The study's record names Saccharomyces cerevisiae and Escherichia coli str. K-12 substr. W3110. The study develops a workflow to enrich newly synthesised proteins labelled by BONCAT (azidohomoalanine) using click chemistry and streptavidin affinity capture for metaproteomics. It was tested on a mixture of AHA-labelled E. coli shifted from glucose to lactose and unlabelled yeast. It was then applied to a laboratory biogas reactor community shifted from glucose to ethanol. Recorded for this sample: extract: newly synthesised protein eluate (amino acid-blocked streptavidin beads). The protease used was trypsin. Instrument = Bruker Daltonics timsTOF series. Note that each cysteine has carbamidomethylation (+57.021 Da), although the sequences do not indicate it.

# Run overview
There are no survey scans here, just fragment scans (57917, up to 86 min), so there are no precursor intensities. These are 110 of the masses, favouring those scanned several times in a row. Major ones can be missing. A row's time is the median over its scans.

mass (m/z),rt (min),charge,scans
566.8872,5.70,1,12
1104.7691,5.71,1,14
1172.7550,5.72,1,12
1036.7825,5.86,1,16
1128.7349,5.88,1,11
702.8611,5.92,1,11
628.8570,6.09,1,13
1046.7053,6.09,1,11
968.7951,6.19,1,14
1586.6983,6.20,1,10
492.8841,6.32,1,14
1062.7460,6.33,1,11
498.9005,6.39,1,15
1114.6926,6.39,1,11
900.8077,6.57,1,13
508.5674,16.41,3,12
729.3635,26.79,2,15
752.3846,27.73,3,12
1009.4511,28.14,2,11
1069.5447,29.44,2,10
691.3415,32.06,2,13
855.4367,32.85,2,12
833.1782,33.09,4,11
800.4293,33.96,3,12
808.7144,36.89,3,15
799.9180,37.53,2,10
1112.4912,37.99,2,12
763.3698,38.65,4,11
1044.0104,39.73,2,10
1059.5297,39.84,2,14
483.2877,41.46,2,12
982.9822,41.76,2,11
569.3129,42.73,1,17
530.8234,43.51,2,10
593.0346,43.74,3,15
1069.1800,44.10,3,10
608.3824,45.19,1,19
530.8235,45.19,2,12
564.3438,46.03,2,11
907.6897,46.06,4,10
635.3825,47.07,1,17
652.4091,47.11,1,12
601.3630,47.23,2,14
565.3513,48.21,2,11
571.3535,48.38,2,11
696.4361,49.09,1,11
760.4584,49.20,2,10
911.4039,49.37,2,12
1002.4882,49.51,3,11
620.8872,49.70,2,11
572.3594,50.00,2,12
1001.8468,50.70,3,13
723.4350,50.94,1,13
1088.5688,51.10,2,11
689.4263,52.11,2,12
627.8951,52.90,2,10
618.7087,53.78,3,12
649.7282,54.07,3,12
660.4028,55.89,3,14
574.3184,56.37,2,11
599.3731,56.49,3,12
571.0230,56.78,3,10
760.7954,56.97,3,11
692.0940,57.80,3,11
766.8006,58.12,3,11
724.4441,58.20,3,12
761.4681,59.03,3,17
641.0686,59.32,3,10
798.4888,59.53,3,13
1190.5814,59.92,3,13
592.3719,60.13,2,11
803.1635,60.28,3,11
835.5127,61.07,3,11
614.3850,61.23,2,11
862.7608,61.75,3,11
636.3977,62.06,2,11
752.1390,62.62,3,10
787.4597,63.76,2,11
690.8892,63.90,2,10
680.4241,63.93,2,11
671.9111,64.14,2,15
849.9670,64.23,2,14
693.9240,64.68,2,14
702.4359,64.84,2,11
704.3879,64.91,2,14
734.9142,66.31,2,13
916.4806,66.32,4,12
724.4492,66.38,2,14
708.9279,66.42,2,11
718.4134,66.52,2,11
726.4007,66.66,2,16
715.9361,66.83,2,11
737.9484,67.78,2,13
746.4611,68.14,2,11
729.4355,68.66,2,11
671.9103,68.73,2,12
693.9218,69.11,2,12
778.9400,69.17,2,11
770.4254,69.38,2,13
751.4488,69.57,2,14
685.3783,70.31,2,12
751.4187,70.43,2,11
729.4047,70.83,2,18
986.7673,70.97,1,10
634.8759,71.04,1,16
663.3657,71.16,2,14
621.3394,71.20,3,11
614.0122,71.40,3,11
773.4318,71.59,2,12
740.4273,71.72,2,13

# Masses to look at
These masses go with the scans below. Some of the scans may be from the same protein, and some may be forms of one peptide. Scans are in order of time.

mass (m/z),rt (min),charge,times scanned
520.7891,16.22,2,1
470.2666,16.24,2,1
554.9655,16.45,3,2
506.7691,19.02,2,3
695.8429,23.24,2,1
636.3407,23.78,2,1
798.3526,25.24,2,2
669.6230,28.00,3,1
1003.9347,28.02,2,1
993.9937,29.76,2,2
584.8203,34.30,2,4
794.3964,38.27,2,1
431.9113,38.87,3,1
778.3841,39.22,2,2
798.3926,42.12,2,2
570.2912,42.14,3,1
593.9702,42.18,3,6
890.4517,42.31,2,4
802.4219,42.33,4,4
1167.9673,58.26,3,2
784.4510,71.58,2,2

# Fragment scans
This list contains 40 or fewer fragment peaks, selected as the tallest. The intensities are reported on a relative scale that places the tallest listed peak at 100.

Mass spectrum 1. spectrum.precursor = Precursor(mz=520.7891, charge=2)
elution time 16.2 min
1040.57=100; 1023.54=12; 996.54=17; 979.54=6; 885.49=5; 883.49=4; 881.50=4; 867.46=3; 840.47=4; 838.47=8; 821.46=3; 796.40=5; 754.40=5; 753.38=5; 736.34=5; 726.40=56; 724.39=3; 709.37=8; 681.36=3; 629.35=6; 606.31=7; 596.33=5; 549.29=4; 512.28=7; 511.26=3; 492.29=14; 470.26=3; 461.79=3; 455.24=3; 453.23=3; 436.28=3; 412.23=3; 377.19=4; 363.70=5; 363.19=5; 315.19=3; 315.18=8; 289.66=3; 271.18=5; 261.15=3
ID: TGRPHGFLR, 99%
Peak annotations:
- 271.18: y(2)-17
- 315.18: b(3)
- 363.70: y(6)^2
- 377.19: b(7)^2
- 412.23: b(4)
- 455.24: int. HGFL
- 470.26: y(8)^2
- 492.29: y(4)
- 512.28: parent-17^2
- 549.29: b(5)
- 606.31: b(6)
- 629.35: y(5)
- 709.37: y(6)-17
- 726.40: y(6)
- 736.34: b(7)-17
- 753.38: b(7)
- 1040.57: parent

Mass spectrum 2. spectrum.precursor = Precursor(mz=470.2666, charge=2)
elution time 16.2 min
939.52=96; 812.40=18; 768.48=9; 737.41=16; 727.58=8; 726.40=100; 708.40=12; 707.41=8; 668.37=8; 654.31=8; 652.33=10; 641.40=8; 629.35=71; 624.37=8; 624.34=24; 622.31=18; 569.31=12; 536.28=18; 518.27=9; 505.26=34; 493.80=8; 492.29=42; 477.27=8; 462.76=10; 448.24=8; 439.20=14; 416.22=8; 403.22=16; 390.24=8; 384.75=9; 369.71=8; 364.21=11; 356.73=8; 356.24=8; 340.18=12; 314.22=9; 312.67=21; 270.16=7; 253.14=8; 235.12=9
Against scan 1, this peptide measures about 101.04 Da lighter. Recurring here: that scan's y(4), y(5) and y(6). Shifted by that mass: that scan's b(5) to 448.24 (b(4) here), b(6) to 505.26 (b(5) here), b(7) to 652.33 (b(6) here).
ID: GRPHGFLR, 99%
Peak annotations:
- 253.14: b(5)^2
- 439.20: int. PHGF
- 448.24: b(4)
- 477.27: a(5)
- 492.29: y(4)
- 505.26: b(5)
- 624.34: a(6)
- 629.35: y(5)
- 652.33: b(6)
- 726.40: y(6)
- 939.52: parent

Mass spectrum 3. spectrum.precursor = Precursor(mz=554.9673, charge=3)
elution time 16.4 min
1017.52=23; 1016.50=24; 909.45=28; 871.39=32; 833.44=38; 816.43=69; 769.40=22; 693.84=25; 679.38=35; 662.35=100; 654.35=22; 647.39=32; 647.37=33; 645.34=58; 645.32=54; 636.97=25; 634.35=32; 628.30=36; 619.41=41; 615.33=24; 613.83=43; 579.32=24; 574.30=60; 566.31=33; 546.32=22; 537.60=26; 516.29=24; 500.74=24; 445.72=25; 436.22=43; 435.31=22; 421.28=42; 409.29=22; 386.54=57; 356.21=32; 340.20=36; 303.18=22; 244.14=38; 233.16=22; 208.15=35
ID: KPNPPIKNEADNGLR, 90%
Peak annotations:
- 208.15: b(2)-18
- 340.20: b(3)
- 516.29: b(5)-18
- 574.30: y(5)
- 613.83: y(11)^2
- 628.30: y(6)-17
- 645.32: y(6)
- 647.39: b(6)
- 662.35: y(12)^2
- 679.38: int. PPIKNE
- 871.39: y(8)-17
- 1016.50: y(9)

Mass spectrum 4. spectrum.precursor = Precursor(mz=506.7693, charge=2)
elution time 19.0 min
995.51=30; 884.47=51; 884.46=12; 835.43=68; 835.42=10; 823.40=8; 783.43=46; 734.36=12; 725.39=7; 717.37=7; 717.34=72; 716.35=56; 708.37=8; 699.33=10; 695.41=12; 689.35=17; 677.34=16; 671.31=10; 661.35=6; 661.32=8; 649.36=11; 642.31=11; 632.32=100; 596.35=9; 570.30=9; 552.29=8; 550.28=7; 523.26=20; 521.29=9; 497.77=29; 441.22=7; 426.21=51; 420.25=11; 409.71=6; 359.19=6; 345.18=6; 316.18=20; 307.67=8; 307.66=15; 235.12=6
ID: QTGRPHGFL, 99%
Peak annotations:
- 235.12: int. PH
- 426.21: b(4)-17
- 441.22: b(8)^2
- 497.77: parent-18^2
- 523.26: b(5)-17
- 570.30: y(5)
- 677.34: b(6)
- 716.35: b(7)-18
- 717.34: b(7)-17
- 734.36: b(7)
- 783.43: y(7)
- 884.47: y(8)

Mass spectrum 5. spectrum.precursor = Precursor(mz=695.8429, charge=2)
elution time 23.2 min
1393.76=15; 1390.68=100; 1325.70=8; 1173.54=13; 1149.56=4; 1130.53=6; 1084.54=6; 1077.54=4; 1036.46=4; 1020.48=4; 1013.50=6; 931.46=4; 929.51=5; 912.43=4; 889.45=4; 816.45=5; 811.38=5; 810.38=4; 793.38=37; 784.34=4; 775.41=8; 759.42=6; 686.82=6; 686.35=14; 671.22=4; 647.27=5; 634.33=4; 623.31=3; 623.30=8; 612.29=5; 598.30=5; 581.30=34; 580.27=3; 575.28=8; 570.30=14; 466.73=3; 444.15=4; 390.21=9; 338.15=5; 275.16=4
ID: FIEAHPDPEHAK, 99%
Peak annotations:
- 338.15: int. EAH
- 390.21: b(3)
- 570.30: a(5)
- 581.30: y(5)
- 598.30: b(5)
- 686.82: parent-18^2
- 793.38: y(7)
- 810.38: b(7)
- 912.43: y(8)-18
- 1036.46: b(9)
- 1130.53: y(10)
- 1173.54: b(10)
- 1390.68: parent

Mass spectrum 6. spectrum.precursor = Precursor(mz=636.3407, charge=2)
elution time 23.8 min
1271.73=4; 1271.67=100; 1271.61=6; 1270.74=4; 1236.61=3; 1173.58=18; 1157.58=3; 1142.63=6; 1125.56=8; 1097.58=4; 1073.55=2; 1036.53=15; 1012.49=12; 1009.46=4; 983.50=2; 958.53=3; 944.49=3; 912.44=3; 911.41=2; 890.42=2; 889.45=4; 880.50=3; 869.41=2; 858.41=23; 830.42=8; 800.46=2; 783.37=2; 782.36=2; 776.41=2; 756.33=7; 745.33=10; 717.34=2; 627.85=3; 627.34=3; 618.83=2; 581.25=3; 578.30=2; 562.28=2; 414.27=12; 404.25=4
ID: EAAMRGEIPGLK, 90%
Peak annotations:
- 414.27: y(4)
- 627.34: parent-18^2
- 745.33: b(7)
- 830.42: a(8)
- 858.41: b(8)
- 1012.49: b(10)
- 1097.58: a(11)
- 1125.56: b(11)
- 1142.63: y(11)
- 1271.67: parent

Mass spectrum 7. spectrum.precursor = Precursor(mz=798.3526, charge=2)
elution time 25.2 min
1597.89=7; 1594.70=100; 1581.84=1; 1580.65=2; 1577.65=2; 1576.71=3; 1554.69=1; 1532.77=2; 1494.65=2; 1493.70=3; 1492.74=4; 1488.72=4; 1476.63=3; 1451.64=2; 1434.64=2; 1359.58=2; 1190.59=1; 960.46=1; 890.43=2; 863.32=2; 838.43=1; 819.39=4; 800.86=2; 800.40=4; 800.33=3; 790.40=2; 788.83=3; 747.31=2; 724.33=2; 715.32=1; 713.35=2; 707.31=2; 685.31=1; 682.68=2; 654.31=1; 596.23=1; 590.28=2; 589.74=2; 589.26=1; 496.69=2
ID: not identified

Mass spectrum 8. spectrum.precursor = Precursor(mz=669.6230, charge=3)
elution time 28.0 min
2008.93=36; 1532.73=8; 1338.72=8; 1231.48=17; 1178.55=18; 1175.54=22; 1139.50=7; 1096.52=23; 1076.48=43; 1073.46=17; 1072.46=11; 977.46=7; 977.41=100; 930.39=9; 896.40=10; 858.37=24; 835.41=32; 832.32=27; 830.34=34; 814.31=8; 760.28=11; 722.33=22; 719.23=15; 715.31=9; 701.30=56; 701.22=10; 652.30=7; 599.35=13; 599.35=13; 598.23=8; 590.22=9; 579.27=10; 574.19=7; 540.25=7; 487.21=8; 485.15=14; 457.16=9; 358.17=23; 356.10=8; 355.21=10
ID: SEEEDEIVVFEGCEHAK, 99%
Peak annotations:
- 355.21: y(3)
- 457.16: b(4)-18
- 579.27: y(10)-18^2
- 701.22: b(6)-18
- 701.30: y(6)
- 719.23: b(6)
- 814.31: b(7)-18
- 830.34: y(7)
- 832.32: b(7)
- 977.41: y(8)
- 1076.48: y(9)
- 1175.54: y(10)

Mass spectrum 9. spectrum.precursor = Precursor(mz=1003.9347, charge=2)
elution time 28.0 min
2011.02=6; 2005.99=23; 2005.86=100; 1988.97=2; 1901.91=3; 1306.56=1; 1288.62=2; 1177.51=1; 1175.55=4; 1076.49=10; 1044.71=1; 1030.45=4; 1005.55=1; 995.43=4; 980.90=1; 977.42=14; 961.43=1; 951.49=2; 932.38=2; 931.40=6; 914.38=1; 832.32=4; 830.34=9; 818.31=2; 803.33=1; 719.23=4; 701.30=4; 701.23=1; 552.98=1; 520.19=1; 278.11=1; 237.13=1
Same neutral mass as scan 8, in a different charge state and at about the same time. Shared peaks include scan 8's b(6), b(7), y(6), y(7), y(8), y(9) and y(10).
ID: SEEEDEIVVFEGCEHAK, 90%
Peak annotations:
- 701.23: b(6)-18
- 701.30: y(6)
- 719.23: b(6)
- 830.34: y(7)
- 832.32: b(7)
- 931.40: b(8)
- 977.42: y(8)
- 995.43: parent-17^2
- 1030.45: b(9)
- 1076.49: y(9)
- 1175.55: y(10)
- 1177.51: b(10)
- 1288.62: y(11)
- 1306.56: b(11)

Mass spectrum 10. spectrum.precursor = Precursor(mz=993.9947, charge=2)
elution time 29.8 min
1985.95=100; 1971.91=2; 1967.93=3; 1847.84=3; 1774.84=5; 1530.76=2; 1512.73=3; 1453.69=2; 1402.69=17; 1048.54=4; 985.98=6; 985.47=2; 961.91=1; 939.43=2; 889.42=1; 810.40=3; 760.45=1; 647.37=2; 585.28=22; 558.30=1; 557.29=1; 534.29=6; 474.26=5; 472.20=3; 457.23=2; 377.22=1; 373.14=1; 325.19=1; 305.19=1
ID: IVDEQPGAECQLIGTATGK, 99%
Peak annotations:
- 305.19: y(3)
- 373.14: int. DEQ
- 457.23: b(4)
- 472.20: int. VDEQ
- 534.29: y(6)
- 585.28: b(5)
- 647.37: y(7)
- 760.45: y(8)
- 810.40: b(8)
- 939.43: b(9)
- 985.47: parent-17^2
- 1048.54: y(10)
- 1402.69: y(14)
- 1453.69: b(13)
- 1512.73: y(15)-18
- 1530.76: y(15)
- 1774.84: y(17)

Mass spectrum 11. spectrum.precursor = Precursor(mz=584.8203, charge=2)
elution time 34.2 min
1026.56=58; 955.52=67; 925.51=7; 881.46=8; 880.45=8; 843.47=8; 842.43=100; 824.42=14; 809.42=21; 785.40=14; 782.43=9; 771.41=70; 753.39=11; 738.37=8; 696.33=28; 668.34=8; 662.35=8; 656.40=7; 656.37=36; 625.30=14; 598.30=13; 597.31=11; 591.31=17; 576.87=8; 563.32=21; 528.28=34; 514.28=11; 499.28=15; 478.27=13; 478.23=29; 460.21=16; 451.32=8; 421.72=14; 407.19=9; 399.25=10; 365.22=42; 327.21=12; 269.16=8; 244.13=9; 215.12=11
ID: (carb)-VALADKYFAK, 90%
Peak annotations:
- 244.13: int. DK
- 327.21: b(3)
- 365.22: y(3)
- 407.19: int. DKY
- 421.72: y(7)^2
- 478.27: y(8)^2
- 528.28: y(4)
- 656.37: y(5)
- 753.39: y(6)-18
- 771.41: y(6)
- 824.42: y(7)-18
- 842.43: y(7)
- 955.52: y(8)
- 1026.56: y(9)

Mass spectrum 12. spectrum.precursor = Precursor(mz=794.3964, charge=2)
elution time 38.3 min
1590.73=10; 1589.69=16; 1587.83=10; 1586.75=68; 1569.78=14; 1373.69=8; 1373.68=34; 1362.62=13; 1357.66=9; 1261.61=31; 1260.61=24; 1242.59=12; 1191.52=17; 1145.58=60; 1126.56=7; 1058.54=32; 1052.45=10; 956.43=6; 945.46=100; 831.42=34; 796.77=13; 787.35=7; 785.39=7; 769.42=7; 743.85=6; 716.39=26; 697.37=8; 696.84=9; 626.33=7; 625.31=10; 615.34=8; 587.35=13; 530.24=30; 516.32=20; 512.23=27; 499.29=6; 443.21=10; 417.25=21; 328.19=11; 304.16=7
ID: DLLQFAEQIHSMR, 40%; else EEIHGFRWVEER at M+1, 5%
Peak annotations under the best match:
- 512.23: y(4)-18
- 530.24: y(4)
- 625.31: y(5)-18
- 785.39: parent-18^2
- 945.46: b(8)
- 1058.54: b(9)

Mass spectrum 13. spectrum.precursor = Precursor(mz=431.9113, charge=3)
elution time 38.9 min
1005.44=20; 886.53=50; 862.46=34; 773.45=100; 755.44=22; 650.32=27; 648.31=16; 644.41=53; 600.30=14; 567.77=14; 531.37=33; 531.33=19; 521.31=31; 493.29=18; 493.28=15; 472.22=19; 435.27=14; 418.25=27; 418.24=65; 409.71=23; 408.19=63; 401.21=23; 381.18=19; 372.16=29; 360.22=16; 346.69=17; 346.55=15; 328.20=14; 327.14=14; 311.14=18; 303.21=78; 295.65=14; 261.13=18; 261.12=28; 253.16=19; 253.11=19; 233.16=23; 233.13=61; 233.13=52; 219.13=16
ID: PYFLEILDKR, 99%
Peak annotations:
- 233.13: a(2)
- 261.13: b(2)
- 303.21: y(2)
- 311.14: int. YF
- 401.21: y(3)-17
- 408.19: b(3)
- 418.24: y(3)
- 531.33: y(4)
- 644.41: y(5)
- 650.32: b(5)
- 755.44: y(6)-18
- 773.45: y(6)
- 886.53: y(7)

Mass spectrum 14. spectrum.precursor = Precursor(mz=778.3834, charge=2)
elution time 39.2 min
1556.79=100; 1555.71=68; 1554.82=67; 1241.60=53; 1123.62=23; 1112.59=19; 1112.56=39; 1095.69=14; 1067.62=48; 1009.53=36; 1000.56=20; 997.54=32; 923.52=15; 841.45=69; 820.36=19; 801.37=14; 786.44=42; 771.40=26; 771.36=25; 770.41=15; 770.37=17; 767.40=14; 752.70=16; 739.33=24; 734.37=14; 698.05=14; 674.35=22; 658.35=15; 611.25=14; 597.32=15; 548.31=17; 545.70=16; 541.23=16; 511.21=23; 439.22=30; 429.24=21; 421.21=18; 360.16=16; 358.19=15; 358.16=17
ID: SNLEDGVAFAIEKY, 90%
Peak annotations:
- 421.21: y(3)-18
- 439.22: y(3)
- 541.23: b(5)-18
- 770.41: y(6)
- 841.45: y(7)
- 997.54: y(9)
- 1112.56: y(10)
- 1241.60: y(11)

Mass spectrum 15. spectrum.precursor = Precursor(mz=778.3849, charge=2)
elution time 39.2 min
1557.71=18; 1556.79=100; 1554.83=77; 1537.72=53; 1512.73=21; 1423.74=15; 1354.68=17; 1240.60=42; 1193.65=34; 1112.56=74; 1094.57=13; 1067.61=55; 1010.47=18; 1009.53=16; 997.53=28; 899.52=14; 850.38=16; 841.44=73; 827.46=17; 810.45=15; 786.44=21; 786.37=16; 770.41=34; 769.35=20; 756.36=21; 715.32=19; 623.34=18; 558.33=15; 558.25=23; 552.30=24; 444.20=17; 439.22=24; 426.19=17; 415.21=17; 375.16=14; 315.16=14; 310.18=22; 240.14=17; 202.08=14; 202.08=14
Same precursor as scan 14 and at about the same time. Shared peaks include scan 14's y(3), y(6), y(7), y(9) and y(10).
ID: SNLEDGVAFAIEKY, 99%
Peak annotations:
- 202.08: b(2)
- 310.18: y(2)
- 315.16: b(3)
- 439.22: y(3)
- 444.20: b(4)
- 552.30: y(4)
- 623.34: y(5)
- 715.32: b(7)
- 769.35: b(8)-17
- 770.41: y(6)
- 786.37: b(8)
- 841.44: y(7)
- 997.53: y(9)
- 1112.56: y(10)
- 1354.68: y(12)

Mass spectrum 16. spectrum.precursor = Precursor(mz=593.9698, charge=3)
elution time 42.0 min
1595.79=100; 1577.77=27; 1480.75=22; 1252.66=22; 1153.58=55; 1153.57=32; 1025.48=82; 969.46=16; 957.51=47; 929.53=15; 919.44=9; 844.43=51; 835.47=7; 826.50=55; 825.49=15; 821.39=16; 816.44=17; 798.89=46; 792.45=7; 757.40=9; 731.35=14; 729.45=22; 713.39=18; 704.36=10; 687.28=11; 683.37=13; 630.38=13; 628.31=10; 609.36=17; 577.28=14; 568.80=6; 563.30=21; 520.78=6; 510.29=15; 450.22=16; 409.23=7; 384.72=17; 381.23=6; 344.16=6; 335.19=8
ID: AIDDLVKGFEELDTSK, 99%
Peak annotations:
- 335.19: y(3)
- 450.22: y(4)
- 563.30: y(5)
- 577.28: y(10)^2
- 683.37: y(12)^2
- 821.39: y(7)
- 1025.48: y(9)
- 1153.58: y(10)
- 1480.75: y(13)
- 1577.77: y(14)-18
- 1595.79: y(14)

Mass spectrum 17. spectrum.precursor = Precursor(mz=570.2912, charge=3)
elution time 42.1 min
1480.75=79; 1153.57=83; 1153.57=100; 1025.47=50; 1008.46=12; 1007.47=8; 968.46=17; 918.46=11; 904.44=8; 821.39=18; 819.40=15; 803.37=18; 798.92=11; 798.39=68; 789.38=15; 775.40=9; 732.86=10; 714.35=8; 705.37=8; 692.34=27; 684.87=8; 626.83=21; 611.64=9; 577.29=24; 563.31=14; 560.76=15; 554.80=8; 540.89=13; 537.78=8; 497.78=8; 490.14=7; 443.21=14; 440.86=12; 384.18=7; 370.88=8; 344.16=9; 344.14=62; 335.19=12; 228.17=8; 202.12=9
Against scan 16, this peptide measures about 71.04 Da lighter. Recurring here: that scan's y(3), y(5), y(7), y(9), y(10), y(10)^2 and y(13).
ID: IDDLVKGFEELDTSK, 99%
Peak annotations:
- 228.17: int. VK
- 335.19: y(3)
- 344.14: b(3)
- 443.21: int. DDLV
- 563.31: y(5)
- 577.29: y(10)^2
- 626.83: y(11)^2
- 692.34: y(6)
- 789.38: y(14)-18^2
- 798.39: y(14)^2
- 803.37: y(7)-18
- 821.39: y(7)
- 968.46: y(8)
- 1007.47: y(9)-18
- 1008.46: y(9)-17
- 1025.47: y(9)
- 1153.57: y(10)
- 1480.75: y(13)

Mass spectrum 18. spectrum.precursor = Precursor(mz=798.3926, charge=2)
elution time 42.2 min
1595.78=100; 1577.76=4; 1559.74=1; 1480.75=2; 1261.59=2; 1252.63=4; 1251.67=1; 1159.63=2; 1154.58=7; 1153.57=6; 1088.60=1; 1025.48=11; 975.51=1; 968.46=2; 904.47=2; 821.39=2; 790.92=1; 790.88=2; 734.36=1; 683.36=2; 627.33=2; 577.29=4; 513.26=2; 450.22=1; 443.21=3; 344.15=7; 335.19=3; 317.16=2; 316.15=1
Relative to scan 17, the neutral mass is about 113.08 Da lighter. Shared peaks include that scan's y(3), y(7), y(8), y(9), y(10), y(10)^2 and y(13). Moved by the same mass: that scan's y(5) to 450.22 (y(4) here).
ID: DDLVKGFEELDTSK, 99%
Peak annotations:
- 316.15: a(3)
- 335.19: y(3)
- 344.15: b(3)
- 443.21: b(4)
- 450.22: y(4)
- 577.29: y(10)^2
- 683.36: y(12)^2
- 821.39: y(7)
- 968.46: y(8)
- 1025.48: y(9)
- 1153.57: y(10)
- 1154.58: y(10) iso1
- 1252.63: y(11)
- 1261.59: b(11)
- 1480.75: y(13)
- 1595.78: parent

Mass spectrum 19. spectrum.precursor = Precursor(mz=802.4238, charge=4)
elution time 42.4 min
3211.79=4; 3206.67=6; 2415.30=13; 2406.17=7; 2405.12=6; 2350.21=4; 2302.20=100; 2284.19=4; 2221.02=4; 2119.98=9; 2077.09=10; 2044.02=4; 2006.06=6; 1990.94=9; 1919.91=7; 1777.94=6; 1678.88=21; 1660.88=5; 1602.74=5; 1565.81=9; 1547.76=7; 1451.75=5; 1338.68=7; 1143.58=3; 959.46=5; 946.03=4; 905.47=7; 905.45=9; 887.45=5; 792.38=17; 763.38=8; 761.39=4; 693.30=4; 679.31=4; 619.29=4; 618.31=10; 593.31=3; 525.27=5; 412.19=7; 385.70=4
ID: EELYSIIGEKEM(ox)ENVVLLVWANKQDLK, 40%
Peak annotations:
- 887.45: b(8)-18
- 905.45: b(8)
- 2284.19: y(19)-18
- 2302.20: y(19)
- 3206.67: parent

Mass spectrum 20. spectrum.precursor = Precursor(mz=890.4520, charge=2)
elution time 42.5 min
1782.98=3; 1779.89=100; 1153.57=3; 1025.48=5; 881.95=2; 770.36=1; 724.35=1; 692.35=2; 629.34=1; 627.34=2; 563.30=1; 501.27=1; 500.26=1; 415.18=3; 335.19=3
The same neutral mass as scan 16, at another charge and at about the same time. Shared peaks include that scan's y(3), y(5), y(9) and y(10).
ID: AIDDLVKGFEELDTSK, 90%
Peak annotations:
- 335.19: y(3)
- 415.18: b(4)
- 563.30: y(5)
- 627.34: b(6)
- 692.35: y(6)
- 881.95: parent-17^2
- 1025.48: y(9)
- 1153.57: y(10)
- 1779.89: parent

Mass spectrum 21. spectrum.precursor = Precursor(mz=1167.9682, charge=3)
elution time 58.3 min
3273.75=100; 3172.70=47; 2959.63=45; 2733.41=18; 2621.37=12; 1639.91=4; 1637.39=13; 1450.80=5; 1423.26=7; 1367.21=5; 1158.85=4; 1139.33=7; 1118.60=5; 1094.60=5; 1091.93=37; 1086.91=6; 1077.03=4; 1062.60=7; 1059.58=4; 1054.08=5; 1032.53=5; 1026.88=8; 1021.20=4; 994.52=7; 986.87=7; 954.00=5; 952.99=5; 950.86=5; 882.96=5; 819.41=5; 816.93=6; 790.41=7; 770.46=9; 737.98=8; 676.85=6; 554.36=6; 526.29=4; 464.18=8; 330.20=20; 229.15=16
ID: none found

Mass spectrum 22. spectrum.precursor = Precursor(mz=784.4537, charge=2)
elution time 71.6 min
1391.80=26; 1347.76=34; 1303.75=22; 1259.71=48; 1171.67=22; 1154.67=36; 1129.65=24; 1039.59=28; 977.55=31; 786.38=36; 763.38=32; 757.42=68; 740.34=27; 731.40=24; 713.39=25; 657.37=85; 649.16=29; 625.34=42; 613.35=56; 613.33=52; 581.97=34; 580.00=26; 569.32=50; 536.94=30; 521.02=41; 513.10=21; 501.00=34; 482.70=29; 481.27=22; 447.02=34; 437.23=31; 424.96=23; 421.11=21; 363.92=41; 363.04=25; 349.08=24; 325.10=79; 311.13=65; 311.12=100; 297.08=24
ID: not identified

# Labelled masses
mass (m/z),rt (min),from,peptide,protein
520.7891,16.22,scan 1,TGRPHGFLR,rpsN
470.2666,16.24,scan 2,GRPHGFLR,rpsN
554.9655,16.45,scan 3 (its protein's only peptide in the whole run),KPNPPIKNEADNGLR,ppiA (rests on one peptide)
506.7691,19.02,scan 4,QTGRPHGFL,rpsN
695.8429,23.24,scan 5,FIEAHPDPEHAK,kdsA
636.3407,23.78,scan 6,EAAMRGEIPGLK,rpsN
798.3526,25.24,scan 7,unassigned,-
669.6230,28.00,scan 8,SEEEDEIVVFEGCEHAK,fbp
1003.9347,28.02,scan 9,SEEEDEIVVFEGCEHAK,fbp
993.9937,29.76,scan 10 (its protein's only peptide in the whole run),IVDEQPGAECQLIGTATGK,yjeI (rests on one peptide)
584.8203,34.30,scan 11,(carb)-VALADKYFAK,rpsN
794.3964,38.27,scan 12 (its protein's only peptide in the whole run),DLLQFAEQIHSMR (only a guess),"YKR018C (or a close relative), if the peptide is right (rests on one peptide)"
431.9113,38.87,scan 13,PYFLEILDKR,yidA
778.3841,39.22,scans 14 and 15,SNLEDGVAFAIEKY,yidA
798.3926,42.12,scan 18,DDLVKGFEELDTSK,kdsA
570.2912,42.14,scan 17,IDDLVKGFEELDTSK,kdsA
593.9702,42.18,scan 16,AIDDLVKGFEELDTSK,kdsA
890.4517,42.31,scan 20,AIDDLVKGFEELDTSK,kdsA
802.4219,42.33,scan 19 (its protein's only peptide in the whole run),EELYSIIGEKEM(ox)ENVVLLVWANKQDLK (only a guess),"ARF3, if the peptide is right (rests on one peptide)"
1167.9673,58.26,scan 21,unassigned,-
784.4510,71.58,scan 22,unassigned,-

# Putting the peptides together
- Scans 1, 2, 4, 6 and 11: 5 peptides of Small ribosomal subunit protein uS14 (rpsN, P0AG61). These scans cover residues 14-23, 66-75 and 86-97 of its 101 residues.
- Scans 5, 16, 17, 18 and 20: 4 peptides of 2-dehydro-3-deoxyphosphooctonate aldolase (kdsA, Q8XDE7). These scans cover residues 237-248 and 269-284 of its 284 residues.
- Scans 13, 14 and 15: 2 peptides of Sugar phosphatase YidA (yidA, P0A8Y5). These scans cover residues 185-194 and 254-267 of its 270 residues.